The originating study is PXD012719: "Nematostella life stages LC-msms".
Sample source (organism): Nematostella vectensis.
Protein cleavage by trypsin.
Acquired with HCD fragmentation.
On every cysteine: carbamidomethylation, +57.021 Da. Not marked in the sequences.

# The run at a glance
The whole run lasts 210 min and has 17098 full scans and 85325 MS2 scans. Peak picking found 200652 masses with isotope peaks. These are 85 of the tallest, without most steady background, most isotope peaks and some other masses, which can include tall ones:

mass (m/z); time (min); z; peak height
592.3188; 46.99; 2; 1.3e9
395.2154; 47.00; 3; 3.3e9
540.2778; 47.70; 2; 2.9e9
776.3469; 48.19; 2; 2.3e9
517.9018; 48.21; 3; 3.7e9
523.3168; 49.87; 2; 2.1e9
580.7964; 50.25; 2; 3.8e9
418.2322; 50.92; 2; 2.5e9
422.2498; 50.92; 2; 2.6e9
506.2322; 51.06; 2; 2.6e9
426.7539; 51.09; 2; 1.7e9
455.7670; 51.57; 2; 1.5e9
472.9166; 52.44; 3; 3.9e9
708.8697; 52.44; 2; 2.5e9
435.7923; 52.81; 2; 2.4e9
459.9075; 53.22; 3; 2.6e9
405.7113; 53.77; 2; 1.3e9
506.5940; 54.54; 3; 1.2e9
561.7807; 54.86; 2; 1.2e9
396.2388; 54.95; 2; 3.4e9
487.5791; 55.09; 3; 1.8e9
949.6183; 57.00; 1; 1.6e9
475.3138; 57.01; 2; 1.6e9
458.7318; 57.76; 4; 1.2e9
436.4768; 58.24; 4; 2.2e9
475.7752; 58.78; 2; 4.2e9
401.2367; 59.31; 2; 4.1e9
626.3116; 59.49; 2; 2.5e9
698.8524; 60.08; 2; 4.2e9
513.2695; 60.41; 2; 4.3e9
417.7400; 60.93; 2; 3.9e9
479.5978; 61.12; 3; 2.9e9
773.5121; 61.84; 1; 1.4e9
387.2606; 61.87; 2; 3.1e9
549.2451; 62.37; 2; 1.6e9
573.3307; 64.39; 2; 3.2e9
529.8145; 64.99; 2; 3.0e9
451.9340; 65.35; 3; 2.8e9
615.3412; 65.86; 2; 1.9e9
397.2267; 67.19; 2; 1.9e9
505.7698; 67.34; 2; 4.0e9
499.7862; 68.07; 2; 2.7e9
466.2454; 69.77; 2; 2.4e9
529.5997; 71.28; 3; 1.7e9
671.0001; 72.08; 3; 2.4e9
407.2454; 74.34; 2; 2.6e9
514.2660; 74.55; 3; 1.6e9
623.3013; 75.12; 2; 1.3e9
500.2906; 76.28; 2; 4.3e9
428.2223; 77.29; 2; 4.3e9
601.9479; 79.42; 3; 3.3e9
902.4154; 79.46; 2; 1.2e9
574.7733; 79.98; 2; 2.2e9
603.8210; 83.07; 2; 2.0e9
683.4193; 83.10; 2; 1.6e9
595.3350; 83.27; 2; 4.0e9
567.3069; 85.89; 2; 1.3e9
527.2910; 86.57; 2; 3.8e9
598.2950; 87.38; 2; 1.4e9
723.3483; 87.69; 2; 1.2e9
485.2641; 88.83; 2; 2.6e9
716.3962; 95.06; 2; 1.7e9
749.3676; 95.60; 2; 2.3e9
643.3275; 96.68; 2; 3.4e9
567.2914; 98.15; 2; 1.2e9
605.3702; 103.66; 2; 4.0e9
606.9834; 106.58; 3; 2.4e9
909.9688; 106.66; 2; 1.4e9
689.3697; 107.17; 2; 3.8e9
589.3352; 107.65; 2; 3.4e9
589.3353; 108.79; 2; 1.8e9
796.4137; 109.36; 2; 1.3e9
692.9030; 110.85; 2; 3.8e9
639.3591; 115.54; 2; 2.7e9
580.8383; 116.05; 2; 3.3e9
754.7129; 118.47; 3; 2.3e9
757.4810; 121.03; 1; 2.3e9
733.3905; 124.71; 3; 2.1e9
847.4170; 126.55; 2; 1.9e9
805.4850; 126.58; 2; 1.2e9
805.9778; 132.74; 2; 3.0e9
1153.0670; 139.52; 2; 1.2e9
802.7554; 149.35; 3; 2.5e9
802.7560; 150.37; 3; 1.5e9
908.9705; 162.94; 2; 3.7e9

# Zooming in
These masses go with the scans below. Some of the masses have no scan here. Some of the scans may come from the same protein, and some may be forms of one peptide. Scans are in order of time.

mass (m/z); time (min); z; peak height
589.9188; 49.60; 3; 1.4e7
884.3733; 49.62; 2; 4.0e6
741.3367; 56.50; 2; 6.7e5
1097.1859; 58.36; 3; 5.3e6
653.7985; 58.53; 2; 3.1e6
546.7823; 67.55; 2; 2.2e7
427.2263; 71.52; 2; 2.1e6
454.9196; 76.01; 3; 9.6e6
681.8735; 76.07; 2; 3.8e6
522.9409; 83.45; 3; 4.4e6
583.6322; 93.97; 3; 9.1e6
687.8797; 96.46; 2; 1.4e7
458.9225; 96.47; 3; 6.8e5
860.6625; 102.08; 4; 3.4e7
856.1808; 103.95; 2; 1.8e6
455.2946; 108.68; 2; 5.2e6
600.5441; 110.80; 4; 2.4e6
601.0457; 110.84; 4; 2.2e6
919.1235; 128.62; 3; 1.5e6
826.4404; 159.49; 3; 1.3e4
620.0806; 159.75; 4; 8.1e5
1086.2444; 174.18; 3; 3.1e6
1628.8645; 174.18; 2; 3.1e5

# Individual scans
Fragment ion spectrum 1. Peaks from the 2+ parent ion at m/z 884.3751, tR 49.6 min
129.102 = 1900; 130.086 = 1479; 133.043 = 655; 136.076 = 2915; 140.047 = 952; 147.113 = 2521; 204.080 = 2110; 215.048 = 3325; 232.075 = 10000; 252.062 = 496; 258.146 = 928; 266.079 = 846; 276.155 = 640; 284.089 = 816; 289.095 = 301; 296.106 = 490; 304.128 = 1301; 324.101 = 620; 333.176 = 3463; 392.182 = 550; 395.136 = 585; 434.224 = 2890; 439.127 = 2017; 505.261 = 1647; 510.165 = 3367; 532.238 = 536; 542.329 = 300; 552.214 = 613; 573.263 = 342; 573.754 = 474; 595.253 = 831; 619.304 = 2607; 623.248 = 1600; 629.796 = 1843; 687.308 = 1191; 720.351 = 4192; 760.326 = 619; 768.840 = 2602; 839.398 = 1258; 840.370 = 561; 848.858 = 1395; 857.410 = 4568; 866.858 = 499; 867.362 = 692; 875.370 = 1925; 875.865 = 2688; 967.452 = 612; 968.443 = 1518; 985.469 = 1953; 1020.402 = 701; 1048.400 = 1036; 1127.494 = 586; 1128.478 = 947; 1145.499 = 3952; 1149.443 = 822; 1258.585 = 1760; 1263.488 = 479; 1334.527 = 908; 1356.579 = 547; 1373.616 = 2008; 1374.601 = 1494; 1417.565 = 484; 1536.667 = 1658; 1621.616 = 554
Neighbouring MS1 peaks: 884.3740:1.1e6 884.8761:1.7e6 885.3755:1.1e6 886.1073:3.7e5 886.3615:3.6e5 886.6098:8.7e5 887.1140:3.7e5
Possible sequences:
1) ACYDLCQHTNATGEK	very strong
Matched peaks:
129.102: y1-H2O
130.086: y1-NH3
133.043: imm(C(cam))
136.076: imm(Y)
147.113: y1
204.080: a2
232.075: b2
258.146: y2-H2O
276.155: y2
289.095: internal-CQ
296.106: internal-CY-CO
324.101: internal-CY
333.176: y3
392.182: internal-YDL
395.136: b3
434.224: y4
439.127: internal-CYD
505.261: y5
510.165: b4
552.214: internal-CYDL
595.253: a5
619.304: y6
623.248: b5
629.796: y11++
687.308: y12++
720.351: y7
760.326: y13-NH3++
768.840: y13++
839.398: y8-H2O
848.858: y14++
857.410: y8
875.370: precursor-H2O++
875.865: precursor-NH3++
967.452: y9-H2O
968.443: y9-NH3
985.469: y9
1020.402: a8
1048.400: b8
1127.494: y10-H2O
1128.478: y10-NH3
1145.499: y10
1149.443: b9
1258.585: y11
1263.488: b10
1334.527: b11
1356.579: y12-NH3
1373.616: y12
1417.565: b12-H2O
1536.667: y13

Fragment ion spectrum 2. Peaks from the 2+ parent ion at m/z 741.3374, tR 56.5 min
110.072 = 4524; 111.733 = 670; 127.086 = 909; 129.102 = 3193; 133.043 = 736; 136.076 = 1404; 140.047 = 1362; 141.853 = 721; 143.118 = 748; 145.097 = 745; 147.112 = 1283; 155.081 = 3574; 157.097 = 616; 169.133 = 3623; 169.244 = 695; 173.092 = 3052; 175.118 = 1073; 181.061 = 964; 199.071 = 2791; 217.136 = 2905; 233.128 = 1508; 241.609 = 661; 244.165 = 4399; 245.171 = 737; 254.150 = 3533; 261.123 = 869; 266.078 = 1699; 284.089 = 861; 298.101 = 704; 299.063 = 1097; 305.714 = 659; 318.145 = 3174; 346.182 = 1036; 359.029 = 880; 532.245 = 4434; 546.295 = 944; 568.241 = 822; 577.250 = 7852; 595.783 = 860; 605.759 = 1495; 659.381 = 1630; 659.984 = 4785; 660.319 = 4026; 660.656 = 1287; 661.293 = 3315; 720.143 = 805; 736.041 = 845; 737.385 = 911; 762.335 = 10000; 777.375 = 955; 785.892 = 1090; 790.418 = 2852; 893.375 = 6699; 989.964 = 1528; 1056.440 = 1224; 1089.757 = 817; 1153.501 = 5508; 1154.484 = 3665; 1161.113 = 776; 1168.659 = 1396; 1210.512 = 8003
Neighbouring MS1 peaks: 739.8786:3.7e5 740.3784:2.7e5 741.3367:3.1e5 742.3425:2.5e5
Possible sequences:
1) ATVGPYMTEGEGNR	very strong
Matched peaks:
129.102: internal-VG-CO
136.076: imm(Y)
145.097: a2
155.081: b2-H2O
157.097: internal-VG
173.092: b2
175.118: y1
233.128: internal-PY-CO
244.165: a3
254.150: b3-H2O
261.123: internal-PY
318.145: internal-GPY
346.182: y3
532.245: y5
568.241: y10-H2O++
577.250: y10++
605.759: y11++
661.293: y6
762.335: y7
893.375: y8
1056.440: y9
1153.501: y10
1210.512: y11

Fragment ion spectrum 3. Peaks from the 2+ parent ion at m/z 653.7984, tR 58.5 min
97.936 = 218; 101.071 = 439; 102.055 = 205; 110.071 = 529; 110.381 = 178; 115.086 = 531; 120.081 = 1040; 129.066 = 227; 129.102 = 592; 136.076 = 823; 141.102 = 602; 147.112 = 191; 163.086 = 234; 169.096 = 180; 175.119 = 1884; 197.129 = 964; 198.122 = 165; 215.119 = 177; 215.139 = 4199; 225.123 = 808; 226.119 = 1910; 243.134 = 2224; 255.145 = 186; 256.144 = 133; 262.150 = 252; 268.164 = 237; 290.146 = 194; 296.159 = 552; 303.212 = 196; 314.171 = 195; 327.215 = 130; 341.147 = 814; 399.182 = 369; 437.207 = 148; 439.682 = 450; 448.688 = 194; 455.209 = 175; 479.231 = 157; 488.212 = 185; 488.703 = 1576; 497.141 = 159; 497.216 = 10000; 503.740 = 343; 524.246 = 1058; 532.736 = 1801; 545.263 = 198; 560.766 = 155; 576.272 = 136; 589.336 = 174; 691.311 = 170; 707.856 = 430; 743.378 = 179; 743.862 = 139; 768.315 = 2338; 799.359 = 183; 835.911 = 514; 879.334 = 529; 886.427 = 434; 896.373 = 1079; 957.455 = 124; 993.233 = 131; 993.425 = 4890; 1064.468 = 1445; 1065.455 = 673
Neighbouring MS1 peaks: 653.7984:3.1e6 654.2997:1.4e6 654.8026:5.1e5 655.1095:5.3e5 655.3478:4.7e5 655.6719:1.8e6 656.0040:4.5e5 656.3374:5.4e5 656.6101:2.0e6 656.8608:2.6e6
Possible sequences:
1) EIAPQDESFDR	very strong
Matched peaks:
101.071: imm(Q)
102.055: a1
120.081: imm(F)
141.102: internal-AP-CO
169.096: internal-AP
175.119: y1
198.122: internal-PQ-CO
215.139: a2
225.123: b2-H2O
226.119: internal-PQ
243.134: b2
290.146: y2
296.159: b3-H2O
314.171: b3
341.147: internal-PQD
439.682: y7-H2O++
448.688: y7++
488.212: y8-H2O++
488.703: y8-NH3++
497.216: y8++
524.246: y4
532.736: y9++
768.315: y6
896.373: y7
993.425: y8
1064.468: y9

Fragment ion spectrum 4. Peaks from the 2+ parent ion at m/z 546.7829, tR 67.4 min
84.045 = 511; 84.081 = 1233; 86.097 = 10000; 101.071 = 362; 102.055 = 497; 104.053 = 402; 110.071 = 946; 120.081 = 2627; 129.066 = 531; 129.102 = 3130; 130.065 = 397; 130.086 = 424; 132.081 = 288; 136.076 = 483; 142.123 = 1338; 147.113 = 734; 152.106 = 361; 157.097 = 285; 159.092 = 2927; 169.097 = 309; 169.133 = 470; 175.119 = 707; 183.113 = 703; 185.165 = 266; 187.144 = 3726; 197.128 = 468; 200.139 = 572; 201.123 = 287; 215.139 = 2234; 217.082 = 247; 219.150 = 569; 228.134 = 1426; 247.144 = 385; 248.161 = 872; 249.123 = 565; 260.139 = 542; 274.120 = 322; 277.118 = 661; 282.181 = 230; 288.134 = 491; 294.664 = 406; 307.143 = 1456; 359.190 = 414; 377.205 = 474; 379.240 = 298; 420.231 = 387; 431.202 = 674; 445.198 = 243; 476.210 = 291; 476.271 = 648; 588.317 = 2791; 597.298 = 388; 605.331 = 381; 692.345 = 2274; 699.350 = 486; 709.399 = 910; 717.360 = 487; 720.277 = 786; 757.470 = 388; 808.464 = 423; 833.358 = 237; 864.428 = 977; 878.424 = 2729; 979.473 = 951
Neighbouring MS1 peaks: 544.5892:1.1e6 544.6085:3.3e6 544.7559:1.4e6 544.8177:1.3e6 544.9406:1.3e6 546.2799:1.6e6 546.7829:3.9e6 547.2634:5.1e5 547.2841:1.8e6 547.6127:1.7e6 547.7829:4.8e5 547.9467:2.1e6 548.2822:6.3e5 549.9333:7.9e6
Possible sequences:
1) ITWSEVETK	very strong
Matched peaks:
84.045: imm(E-H2O)
84.081: imm(K-NH3)
86.097: imm(L/I)
102.055: imm(E)
129.102: y1-H2O
130.086: y1-NH3
147.113: y1
159.092: imm(W)
187.144: a2
197.128: b2-H2O
215.139: b2
217.082: internal-SE
248.161: y2
260.139: internal-TW-CO
274.120: internal-WS
288.134: internal-TW
359.190: y3-H2O
377.205: y3
431.202: y7-NH3++
476.271: y4
692.345: y6
878.424: y7
979.473: y8
Looks chimeric with: GGRPVIEVIDEGEDR, charge 3, m/z 547.61; its peaks: y1 175.119, y4 476.210, b7 709.399, y6 720.277, b8 808.464, y7 833.358

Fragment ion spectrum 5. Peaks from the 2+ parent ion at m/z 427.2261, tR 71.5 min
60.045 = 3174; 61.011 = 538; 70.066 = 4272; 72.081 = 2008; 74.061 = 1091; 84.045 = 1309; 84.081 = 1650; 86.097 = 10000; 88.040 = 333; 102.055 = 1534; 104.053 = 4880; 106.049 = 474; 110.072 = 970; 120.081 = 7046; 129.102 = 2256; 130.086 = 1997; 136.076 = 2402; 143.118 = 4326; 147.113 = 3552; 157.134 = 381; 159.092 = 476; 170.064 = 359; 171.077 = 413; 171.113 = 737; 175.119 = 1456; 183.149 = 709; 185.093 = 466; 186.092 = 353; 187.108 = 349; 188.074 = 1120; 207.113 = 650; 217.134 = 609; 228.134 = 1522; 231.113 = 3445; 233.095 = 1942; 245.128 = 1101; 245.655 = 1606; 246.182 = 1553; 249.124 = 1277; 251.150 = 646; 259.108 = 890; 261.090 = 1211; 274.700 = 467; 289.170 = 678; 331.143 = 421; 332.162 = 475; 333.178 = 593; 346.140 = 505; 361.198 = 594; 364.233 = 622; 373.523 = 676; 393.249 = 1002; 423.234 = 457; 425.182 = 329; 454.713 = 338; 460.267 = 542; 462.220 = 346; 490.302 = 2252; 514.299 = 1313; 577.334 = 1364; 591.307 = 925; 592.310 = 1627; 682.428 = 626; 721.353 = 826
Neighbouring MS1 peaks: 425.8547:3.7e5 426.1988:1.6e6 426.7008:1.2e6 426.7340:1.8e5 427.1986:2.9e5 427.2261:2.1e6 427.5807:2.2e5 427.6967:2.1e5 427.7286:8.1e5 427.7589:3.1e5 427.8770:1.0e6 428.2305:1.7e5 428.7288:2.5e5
Possible sequences:
1) EFSPFVK	very strong
Matched peaks:
60.045: imm(S)
70.066: imm(P)
72.081: imm(V)
84.045: imm(E-H2O)
84.081: imm(K-NH3)
102.055: a1
120.081: imm(F)
129.102: y1-H2O
130.086: y1-NH3
147.113: y1
245.655: y4++
246.182: y2
249.124: a2
259.108: b2-H2O
289.170: y5++
332.162: internal-FSP
346.140: b3-H2O
393.249: y3
490.302: y4
577.334: y5

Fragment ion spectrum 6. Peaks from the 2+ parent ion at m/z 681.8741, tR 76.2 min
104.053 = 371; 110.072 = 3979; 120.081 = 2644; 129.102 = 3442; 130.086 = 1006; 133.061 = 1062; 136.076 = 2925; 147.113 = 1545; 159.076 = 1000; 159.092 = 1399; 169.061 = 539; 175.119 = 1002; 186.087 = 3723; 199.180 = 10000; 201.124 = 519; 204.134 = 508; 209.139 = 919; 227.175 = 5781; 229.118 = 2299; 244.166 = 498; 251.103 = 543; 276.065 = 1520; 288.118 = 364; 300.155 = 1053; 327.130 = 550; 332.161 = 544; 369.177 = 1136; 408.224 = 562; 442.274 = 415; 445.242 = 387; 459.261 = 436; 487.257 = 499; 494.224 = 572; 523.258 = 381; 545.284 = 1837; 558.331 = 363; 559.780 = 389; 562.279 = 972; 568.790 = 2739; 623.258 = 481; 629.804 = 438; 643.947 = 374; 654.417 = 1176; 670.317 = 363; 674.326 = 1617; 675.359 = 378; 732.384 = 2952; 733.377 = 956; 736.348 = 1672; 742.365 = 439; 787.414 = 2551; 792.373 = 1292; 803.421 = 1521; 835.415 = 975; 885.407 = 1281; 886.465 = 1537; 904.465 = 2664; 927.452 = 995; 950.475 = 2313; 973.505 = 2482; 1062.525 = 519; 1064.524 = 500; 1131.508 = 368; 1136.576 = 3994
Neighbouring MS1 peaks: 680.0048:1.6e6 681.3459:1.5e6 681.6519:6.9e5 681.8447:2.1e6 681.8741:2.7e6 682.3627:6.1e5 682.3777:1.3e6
Possible sequences:
1) IIYSVLEHNFK	very strong
Matched peaks:
110.072: imm(H)
120.081: imm(F)
129.102: y1-H2O
130.086: y1-NH3
136.076: imm(Y)
147.113: y1
199.180: a2
227.175: b2
251.103: internal-YS
408.224: y3
459.261: b4-H2O
487.257: y8++
545.284: y4
558.331: b5-H2O
559.780: y9-H2O++
568.790: y9++
674.326: y5
787.414: y6
973.505: y8
1136.576: y9

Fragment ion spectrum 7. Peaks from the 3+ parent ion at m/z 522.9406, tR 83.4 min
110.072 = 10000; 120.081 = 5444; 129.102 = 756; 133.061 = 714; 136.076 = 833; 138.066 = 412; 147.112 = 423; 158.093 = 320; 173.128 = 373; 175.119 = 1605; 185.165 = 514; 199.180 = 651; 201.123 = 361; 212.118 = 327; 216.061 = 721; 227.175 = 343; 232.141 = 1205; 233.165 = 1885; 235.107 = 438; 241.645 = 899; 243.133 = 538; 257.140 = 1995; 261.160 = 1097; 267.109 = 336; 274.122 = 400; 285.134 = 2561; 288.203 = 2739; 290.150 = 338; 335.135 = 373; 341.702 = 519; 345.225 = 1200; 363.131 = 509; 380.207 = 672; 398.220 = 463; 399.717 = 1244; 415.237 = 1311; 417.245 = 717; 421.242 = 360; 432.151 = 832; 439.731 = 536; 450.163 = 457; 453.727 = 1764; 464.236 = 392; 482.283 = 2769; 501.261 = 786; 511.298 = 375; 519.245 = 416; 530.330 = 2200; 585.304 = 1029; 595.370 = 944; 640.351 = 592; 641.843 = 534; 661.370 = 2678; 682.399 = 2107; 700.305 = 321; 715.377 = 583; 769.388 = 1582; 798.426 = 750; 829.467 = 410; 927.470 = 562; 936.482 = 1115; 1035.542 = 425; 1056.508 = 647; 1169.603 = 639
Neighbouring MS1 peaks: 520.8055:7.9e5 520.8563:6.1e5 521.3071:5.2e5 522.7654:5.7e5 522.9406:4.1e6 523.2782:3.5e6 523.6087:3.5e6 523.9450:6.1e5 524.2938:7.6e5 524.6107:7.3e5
Possible sequences:
1) HFILEEHMLEIR	very strong
Matched peaks:
110.072: imm(H)
120.081: imm(F)
158.093: y1-NH3
175.119: y1
199.180: internal-IL-CO
227.175: internal-IL
233.165: internal-FI-CO
243.133: internal-LE
257.140: a2
261.160: internal-FI
267.109: internal-EH
285.134: b2
288.203: y2
380.207: b3-H2O
398.220: b3
399.717: y6++
417.245: y3
453.727: b7++
464.236: y7++
511.298: b4
519.245: b8++
530.330: y4
585.304: y9++
640.351: b5
641.843: y10++
661.370: y5
715.377: y11++
769.388: b6
798.426: y6
927.470: y7
1056.508: y8
1169.603: y9

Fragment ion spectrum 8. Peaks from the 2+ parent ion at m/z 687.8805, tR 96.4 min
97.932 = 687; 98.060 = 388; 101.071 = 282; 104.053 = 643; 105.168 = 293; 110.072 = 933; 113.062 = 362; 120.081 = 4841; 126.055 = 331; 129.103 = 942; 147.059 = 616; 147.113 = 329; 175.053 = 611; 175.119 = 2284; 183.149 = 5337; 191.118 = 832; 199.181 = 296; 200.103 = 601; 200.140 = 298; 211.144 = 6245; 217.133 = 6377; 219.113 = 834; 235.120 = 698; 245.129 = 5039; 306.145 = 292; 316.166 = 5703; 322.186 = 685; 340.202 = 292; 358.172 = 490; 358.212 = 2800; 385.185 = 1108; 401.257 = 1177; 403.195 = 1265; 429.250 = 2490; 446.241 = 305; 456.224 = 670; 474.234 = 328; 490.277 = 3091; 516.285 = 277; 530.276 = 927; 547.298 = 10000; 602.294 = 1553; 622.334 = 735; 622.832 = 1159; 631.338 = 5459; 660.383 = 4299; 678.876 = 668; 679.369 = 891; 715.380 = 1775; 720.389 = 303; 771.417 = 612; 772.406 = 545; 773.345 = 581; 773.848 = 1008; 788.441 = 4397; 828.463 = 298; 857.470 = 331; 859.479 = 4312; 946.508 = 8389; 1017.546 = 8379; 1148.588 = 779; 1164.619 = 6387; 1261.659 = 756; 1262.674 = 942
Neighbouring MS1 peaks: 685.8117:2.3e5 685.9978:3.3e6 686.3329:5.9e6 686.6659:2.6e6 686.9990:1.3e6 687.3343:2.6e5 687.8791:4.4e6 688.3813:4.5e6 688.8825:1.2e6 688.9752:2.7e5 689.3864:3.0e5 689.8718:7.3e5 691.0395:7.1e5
Possible sequences:
1) LPFASAQIGPAFR	very strong
Matched peaks:
101.071: imm(Q)
120.081: imm(F)
175.119: y1
183.149: a2
191.118: internal-FA-CO
200.103: internal-AQ
211.144: b2
217.133: internal-PF-CO
219.113: internal-FA
245.129: internal-PF
306.145: internal-FAS
316.166: internal-PFA
322.186: y2
340.202: b3-H2O
358.172: internal-ASAQ
358.212: b3
401.257: a4
403.195: internal-PFAS
429.250: b4
474.234: internal-PFASA
490.277: y4
516.285: b5
530.276: y5-NH3
547.298: y5
602.294: internal-PFASAQ
622.334: y12-H2O++
631.338: y12++
660.383: y6
678.876: precursor-H2O++
679.369: precursor-NH3++
715.380: b7
771.417: y7-NH3
788.441: y7
828.463: b8
859.479: y8
946.508: y9
1017.546: y10
1164.619: y11
1261.659: y12

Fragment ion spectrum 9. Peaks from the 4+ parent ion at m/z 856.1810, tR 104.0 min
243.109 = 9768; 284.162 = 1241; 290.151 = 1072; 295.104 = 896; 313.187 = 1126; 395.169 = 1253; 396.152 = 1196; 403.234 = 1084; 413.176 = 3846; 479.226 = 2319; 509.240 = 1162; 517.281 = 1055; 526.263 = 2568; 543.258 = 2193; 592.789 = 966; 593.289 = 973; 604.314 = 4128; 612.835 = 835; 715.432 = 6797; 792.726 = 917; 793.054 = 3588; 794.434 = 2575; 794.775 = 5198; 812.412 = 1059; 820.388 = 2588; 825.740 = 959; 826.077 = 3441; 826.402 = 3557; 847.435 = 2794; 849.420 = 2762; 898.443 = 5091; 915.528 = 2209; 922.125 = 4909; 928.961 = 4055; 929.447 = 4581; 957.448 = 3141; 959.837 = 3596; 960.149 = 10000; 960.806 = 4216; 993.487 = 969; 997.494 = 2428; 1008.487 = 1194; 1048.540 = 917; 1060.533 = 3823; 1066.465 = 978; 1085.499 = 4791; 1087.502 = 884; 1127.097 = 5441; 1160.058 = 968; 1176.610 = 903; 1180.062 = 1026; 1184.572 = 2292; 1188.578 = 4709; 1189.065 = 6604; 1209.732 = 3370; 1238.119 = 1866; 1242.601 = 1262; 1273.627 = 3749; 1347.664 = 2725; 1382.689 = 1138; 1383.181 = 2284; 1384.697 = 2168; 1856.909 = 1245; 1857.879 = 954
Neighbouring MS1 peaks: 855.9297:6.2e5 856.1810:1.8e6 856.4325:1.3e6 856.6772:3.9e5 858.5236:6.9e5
Possible sequences:
1) NQSTIIAFAVGGNYKPGNGFSIVGAHTDSPCLK selected as M+1	strong
2) NQSTIIAFAVGGNYKPGN[Deamidated]GFSIVGAHTDSPCLK	very weak
The 1 Da shift has two readings: isotope or deamidation.
Matched peaks for the leading candidate:
243.109: b2
290.151: internal-AFA
403.234: internal-IAFA
413.176: b4-H2O
479.226: y8++
517.281: y4
526.263: b5-H2O
543.258: y10++
592.789: y11++
593.289: y11++ isotope
604.314: y5
792.726: y23+++
793.054: y23+++ isotope
820.388: y7
825.740: y24+++
826.077: y24+++ isotope
849.420: y25+++
898.443: y26+++
922.125: y27+++
928.961: y18++
957.448: y8
1085.499: y10
1160.058: y22++
1180.062: y23-NH3++
1184.572: y11
1188.578: y23++
1238.119: y24++
1273.627: y25++
1382.689: y27++
1383.181: y27++ isotope
1384.697: y13
1856.909: y18

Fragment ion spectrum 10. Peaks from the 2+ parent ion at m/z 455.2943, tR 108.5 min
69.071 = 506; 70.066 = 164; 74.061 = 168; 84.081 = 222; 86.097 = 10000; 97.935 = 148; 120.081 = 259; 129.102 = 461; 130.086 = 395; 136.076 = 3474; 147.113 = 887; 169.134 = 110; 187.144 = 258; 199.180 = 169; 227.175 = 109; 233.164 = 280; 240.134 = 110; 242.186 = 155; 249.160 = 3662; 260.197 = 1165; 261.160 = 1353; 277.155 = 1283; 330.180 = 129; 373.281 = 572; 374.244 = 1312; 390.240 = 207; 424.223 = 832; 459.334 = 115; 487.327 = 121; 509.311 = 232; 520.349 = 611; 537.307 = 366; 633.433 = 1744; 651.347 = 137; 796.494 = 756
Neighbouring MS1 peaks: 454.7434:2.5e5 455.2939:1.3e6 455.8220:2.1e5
Possible sequences:
1) IYLFLIK	very strong
Matched peaks:
84.081: imm(K-NH3)
86.097: imm(L/I)
120.081: imm(F)
129.102: y1-H2O
130.086: y1-NH3
136.076: imm(Y)
147.113: y1
199.180: internal-LI-CO
227.175: internal-LI
233.164: internal-LF-CO
242.186: y2-H2O
249.160: a2
260.197: y2
261.160: internal-LF
277.155: b2
373.281: y3
374.244: internal-LFL
390.240: b3
424.223: internal-YLF
487.327: internal-LFLI
509.311: a4
520.349: y4
537.307: b4
633.433: y5
796.494: y6

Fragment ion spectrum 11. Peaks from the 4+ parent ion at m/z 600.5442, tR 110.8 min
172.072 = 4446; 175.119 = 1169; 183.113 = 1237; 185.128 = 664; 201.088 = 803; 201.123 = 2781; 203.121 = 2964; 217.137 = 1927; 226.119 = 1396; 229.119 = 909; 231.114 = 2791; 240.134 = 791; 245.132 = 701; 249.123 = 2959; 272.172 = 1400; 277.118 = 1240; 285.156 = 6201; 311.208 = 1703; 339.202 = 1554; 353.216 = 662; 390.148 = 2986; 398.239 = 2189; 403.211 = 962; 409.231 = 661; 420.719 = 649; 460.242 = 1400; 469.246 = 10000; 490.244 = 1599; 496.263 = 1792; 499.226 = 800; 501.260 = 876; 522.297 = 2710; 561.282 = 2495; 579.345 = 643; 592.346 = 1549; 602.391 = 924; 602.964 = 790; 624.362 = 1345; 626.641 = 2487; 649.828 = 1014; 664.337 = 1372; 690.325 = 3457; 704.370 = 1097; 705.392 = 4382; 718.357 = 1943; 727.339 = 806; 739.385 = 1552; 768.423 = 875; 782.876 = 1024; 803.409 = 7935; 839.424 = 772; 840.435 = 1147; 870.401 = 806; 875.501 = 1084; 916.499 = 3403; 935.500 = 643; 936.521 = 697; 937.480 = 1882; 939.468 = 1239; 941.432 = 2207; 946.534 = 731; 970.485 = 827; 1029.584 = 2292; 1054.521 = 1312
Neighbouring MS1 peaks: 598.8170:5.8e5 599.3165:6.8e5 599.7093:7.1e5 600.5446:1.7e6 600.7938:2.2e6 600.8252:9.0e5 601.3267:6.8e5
Possible sequences:
1) EFMLAEIEHFVDPTDKSHPR selected as M+1	very strong
Matched peaks:
175.119: y1
249.123: a2
272.172: y2
277.118: b2
390.148: b3-H2O
409.231: y3
420.719: y7++
460.242: y8-H2O++
469.246: y8++
496.263: y4
499.226: internal-HFVD
602.964: y15+++
624.362: y5
626.641: y16+++
649.828: y11++
664.337: y17+++
718.357: y12++
739.385: y6
782.876: y13++
839.424: y14++
840.435: y7
937.480: y8
939.468: y16++

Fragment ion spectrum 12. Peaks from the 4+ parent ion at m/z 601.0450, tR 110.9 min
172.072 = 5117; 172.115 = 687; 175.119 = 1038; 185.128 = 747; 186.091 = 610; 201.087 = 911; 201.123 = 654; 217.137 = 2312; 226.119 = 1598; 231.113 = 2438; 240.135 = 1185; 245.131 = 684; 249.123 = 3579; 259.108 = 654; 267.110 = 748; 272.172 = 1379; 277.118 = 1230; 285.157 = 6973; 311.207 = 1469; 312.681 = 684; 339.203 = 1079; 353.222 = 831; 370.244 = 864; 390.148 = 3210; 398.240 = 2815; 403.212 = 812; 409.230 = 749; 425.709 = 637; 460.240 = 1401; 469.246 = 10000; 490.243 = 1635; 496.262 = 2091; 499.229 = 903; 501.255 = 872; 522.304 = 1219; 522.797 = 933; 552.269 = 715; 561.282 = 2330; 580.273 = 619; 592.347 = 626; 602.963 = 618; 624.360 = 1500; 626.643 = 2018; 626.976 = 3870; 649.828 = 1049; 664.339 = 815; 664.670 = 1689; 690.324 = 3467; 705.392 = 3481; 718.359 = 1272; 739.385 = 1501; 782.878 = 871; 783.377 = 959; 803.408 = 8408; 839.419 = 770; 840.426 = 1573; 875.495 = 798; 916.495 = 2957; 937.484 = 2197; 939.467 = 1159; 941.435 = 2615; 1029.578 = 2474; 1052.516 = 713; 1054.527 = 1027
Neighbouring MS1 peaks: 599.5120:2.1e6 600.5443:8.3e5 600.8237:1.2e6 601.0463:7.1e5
Possible sequences:
1) EFMLAEIEHFVDPTDKSHPR selected as M+3	very strong
Matched peaks:
175.119: y1
249.123: a2
259.108: b2-H2O
272.172: y2
277.118: b2
312.681: y5++
390.148: b3-H2O
409.230: y3
460.240: y8-H2O++
469.246: y8++
496.262: y4
499.229: internal-HFVD
602.963: y15+++
624.360: y5
626.643: y16+++
626.976: y16+++ isotope
649.828: y11++
664.339: y17+++
664.670: y17+++ isotope
718.359: y12++
739.385: y6
782.878: y13++
783.377: y13++ isotope
839.419: y14++
840.426: y7
937.484: y8
939.467: y16++
1052.516: y9

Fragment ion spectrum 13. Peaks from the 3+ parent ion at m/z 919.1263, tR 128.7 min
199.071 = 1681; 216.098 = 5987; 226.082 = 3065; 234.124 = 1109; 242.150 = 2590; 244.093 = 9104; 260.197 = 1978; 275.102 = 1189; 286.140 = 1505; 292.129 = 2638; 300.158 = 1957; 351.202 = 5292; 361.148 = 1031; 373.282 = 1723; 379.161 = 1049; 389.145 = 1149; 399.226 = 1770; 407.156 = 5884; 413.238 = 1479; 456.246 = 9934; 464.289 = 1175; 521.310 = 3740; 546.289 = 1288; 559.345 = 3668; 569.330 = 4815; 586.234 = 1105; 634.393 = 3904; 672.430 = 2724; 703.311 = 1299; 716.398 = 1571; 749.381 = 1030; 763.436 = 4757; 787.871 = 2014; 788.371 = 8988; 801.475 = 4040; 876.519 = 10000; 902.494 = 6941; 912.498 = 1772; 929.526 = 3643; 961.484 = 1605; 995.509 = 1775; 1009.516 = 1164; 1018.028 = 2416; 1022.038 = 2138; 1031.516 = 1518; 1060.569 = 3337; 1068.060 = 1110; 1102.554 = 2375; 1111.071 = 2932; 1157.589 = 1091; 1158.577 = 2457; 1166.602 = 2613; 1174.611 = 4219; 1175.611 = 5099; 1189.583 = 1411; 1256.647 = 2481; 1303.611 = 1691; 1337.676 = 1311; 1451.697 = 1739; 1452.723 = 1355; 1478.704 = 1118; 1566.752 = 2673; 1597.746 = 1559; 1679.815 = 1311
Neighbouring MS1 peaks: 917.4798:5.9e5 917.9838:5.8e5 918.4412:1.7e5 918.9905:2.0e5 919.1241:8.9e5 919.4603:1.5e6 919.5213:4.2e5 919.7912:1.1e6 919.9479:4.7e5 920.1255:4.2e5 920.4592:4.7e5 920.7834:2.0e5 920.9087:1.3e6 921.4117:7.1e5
Possible sequences:
1) NEYQSVLNKIDNYNMQELGELIK	very strong
Matched peaks:
216.098: a2
226.082: b2-H2O
244.093: b2
260.197: y2
292.129: internal-YQ
300.158: internal-ELG
373.282: y3
379.161: a3
389.145: b3-H2O
407.156: b3
413.238: internal-LGEL
559.345: y5
672.430: y6
703.311: b6-H2O
801.475: y7
912.498: y8-NH3
929.526: y8
961.484: y16++
1009.516: y17-NH3++
1018.028: y17++
1060.569: y9
1102.554: y19-NH3++
1111.071: y19++
1157.589: y10-NH3
1166.602: y20-NH3++
1174.611: y10
1175.611: y10 isotope
1256.647: y21++
1337.676: y11
1451.697: y12
1566.752: y13
1679.815: y14

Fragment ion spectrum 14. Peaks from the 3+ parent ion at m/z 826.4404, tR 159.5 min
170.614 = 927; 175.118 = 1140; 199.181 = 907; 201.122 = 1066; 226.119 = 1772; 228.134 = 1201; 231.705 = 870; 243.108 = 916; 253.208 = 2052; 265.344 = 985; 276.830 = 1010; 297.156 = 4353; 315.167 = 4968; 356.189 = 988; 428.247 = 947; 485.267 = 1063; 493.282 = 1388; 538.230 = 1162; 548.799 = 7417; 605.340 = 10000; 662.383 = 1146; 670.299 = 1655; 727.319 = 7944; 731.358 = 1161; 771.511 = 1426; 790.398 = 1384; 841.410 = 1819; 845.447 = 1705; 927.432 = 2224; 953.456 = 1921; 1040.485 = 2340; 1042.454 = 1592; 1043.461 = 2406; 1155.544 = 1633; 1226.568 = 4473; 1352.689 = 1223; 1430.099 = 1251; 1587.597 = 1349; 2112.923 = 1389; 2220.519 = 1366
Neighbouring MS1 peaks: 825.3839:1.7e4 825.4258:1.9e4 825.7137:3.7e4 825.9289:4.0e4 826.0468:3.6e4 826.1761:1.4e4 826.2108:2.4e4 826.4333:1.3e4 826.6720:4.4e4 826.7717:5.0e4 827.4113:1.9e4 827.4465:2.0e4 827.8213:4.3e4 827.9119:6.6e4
Possible sequences:
1) ADAHHPLLIQLILDSLGFTCSR	strong
Matched peaks:
175.118: y1
548.799: b10++
605.340: b11++
670.299: y5
727.319: y6
927.432: y8
1042.454: y9
1155.544: y10

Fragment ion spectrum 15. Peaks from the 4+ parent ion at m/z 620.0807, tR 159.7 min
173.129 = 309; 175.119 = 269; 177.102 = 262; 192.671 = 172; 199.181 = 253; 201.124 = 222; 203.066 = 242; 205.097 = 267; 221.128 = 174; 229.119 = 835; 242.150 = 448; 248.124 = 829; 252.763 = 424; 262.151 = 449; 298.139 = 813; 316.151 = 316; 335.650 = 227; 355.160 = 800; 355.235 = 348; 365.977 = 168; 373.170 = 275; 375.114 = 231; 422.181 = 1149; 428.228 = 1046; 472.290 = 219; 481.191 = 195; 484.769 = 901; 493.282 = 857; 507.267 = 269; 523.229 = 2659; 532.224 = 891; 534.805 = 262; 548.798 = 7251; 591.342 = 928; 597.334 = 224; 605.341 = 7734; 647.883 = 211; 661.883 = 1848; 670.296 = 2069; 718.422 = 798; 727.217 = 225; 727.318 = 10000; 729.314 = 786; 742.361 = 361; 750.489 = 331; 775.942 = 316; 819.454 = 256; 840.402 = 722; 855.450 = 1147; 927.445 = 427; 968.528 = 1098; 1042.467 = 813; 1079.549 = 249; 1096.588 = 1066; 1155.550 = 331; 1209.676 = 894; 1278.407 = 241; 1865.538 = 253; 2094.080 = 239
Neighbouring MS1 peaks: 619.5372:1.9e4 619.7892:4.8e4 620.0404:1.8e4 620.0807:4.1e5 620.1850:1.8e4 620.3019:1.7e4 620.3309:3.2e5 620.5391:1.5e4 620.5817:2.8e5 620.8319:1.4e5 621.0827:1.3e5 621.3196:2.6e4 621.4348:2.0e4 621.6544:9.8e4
Same neutral mass as scan 14, at another charge and at about the same time. The peaks in common include scan 14's b10++, b11++, y1, y5, y6, y8, y9 and y10.
Possible sequences:
1) ADAHHPLLIQLILDSLGFTCSR	very strong
Matched peaks:
173.129: internal-SL-CO
175.119: y1
177.102: internal-GF-CO
201.124: internal-SL
203.066: internal-DS
205.097: internal-GF
229.119: internal-LD
242.150: internal-IQ
248.124: b7+++
262.151: y2
298.139: internal-LDS-H2O
316.151: internal-LDS
335.650: y5++
355.160: y6-H2O++
355.235: internal-LIQ
373.170: internal-DSLG
422.181: y3
428.228: b8++
484.769: b9++
523.229: y4
532.224: b5
548.798: b10++
605.341: b11++
661.883: b12++
670.296: y5
718.422: b13++
727.318: y6
742.361: b7
775.942: b14++
819.454: b15++
840.402: y7
855.450: b8
927.445: y8
968.528: b9
1042.467: y9
1079.549: b10-NH3
1096.588: b10
1155.550: y10
1209.676: b11

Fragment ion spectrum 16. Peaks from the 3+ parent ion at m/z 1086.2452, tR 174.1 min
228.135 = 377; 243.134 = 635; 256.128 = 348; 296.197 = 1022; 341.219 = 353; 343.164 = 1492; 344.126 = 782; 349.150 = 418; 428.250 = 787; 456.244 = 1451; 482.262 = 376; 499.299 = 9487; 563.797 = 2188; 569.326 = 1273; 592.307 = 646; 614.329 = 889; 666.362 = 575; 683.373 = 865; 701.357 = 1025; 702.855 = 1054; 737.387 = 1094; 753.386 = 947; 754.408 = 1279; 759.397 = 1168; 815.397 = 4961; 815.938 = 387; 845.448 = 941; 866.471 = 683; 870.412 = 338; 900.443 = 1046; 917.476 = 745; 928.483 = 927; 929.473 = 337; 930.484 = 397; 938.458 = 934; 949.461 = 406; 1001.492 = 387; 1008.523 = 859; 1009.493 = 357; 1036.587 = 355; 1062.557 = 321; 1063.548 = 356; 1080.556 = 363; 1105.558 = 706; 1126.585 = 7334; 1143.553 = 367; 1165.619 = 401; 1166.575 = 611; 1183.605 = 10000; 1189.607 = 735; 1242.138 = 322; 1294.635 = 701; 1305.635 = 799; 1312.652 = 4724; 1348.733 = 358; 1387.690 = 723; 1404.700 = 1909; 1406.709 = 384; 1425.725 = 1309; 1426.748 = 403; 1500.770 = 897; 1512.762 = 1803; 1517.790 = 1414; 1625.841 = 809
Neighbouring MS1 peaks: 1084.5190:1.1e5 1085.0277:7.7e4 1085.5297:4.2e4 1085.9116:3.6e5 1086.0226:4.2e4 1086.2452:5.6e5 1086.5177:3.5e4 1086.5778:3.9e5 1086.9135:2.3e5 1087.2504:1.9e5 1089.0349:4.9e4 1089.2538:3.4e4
Possible sequences:
1) LDNLLNAYTSLEGLILSLEGPTINSDPNIR selected as M+1	very strong
Matched peaks:
228.135: internal-NL
243.134: internal-LE
256.128: internal-GPT
341.219: internal-NLL
343.164: b3
349.150: internal-NAY
428.250: a4
456.244: b4
499.299: y4
563.797: y10++
569.326: b5
592.307: y11++
614.329: y5
683.373: b6
701.357: y6
737.387: b7-NH3
754.408: b7
815.397: y7
900.443: b8-NH3
917.476: b8
928.483: y8
1001.492: b9-NH3
1105.558: b10
1126.585: y10
1166.575: y11-NH3
1183.605: y11
1294.635: y12-H2O
1312.652: y12
1387.690: b13-NH3
1404.700: b13
1425.725: y13
1500.770: b14-NH3
1512.762: y14
1517.790: b14
1625.841: y15

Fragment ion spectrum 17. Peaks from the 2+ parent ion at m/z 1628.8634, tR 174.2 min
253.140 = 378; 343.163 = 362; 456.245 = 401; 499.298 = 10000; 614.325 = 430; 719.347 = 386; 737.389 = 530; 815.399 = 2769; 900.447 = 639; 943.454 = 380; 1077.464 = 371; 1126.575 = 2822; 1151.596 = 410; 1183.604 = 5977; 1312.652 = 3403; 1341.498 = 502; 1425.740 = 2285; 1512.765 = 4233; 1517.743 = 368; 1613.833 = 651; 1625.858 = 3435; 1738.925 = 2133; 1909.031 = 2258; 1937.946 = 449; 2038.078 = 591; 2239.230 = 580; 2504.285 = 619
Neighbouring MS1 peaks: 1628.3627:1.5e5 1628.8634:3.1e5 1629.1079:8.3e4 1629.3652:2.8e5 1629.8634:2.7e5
Possible sequences:
1) LDNLLNAYTSLEGLILSLEGPTINSDPNIR selected as M+1	strong
Matched peaks:
343.163: b3
456.245: b4
499.298: y4
614.325: y5
737.389: b7-NH3
815.399: y7
900.447: b8-NH3
1126.575: y10
1183.604: y11
1312.652: y12
1425.740: y13
1512.765: y14
1613.833: b15-NH3
1625.858: y15
1738.925: y16
1909.031: y18
2038.078: y19

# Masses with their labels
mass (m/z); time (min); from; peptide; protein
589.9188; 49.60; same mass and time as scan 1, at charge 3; ACYDLCQHTNATGEK; Glycine--tRNA ligase (A7RRU7)
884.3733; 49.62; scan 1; ACYDLCQHTNATGEK; Glycine--tRNA ligase (A7RRU7)
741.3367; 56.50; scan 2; ATVGPYMTEGEGNR; DRBM domain-containing protein (A7SHZ5)
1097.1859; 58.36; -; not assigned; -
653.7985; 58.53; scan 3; EIAPQDESFDR; Glycine--tRNA ligase (A7RRU7)
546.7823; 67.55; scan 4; ITWSEVETK; Glycine--tRNA ligase (A7RRU7)
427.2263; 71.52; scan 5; EFSPFVK; Glycine--tRNA ligase (A7RRU7)
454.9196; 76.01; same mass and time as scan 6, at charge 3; IIYSVLEHNFK; Glycine--tRNA ligase (A7RRU7)
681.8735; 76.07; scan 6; IIYSVLEHNFK; Glycine--tRNA ligase (A7RRU7)
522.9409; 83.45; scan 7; HFILEEHMLEIR; Glycine--tRNA ligase (A7RRU7)
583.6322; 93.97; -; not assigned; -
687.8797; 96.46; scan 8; LPFASAQIGPAFR; Glycine--tRNA ligase (A7RRU7)
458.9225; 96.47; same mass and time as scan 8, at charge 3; LPFASAQIGPAFR; Glycine--tRNA ligase (A7RRU7)
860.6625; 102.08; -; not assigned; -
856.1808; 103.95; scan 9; NQSTIIAFAVGGNYKPGNGFSIVGAHTDSPCLK selected as M+1; Aspartyl aminopeptidase (A7RHL4)
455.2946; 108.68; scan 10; IYLFLIK; Glycine--tRNA ligase (A7RRU7)
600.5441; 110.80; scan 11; EFMLAEIEHFVDPTDKSHPR selected as M+1; Glycine--tRNA ligase (A7RRU7)
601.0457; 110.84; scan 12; EFMLAEIEHFVDPTDKSHPR selected as M+3; Glycine--tRNA ligase (A7RRU7)
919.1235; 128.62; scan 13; NEYQSVLNKIDNYNMQELGELIK; Glycine--tRNA ligase (A7RRU7)
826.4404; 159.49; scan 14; ADAHHPLLIQLILDSLGFTCSR; Aspartyl aminopeptidase (A7RHL4)
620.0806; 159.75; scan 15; ADAHHPLLIQLILDSLGFTCSR; Aspartyl aminopeptidase (A7RHL4)
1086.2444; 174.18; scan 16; LDNLLNAYTSLEGLILSLEGPTINSDPNIR selected as M+1; Aspartyl aminopeptidase (A7RHL4)
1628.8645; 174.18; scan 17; LDNLLNAYTSLEGLILSLEGPTINSDPNIR selected as M+1; Aspartyl aminopeptidase (A7RHL4)

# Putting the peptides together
- Scans 1, 3, 4, 5, 6, 7, 8, 10, 11, 12 and 13: 10 peptides of Glycine--tRNA ligase (NEMVEDRAFT_v1g162025, A7RRU7). These scans cover residues 57-67, 114-125, 183-205, 265-277, 291-310, 359-365, 411-425, 531-541, 573-579 and 661-669 of its 681 residues.
- Scans 9, 14, 15, 16 and 17: 3 peptides of Aspartyl aminopeptidase (NEMVEDRAFT_v1g238321, A7RHL4). These scans cover residues 63-95, 209-230 and 261-290 of its 471 residues.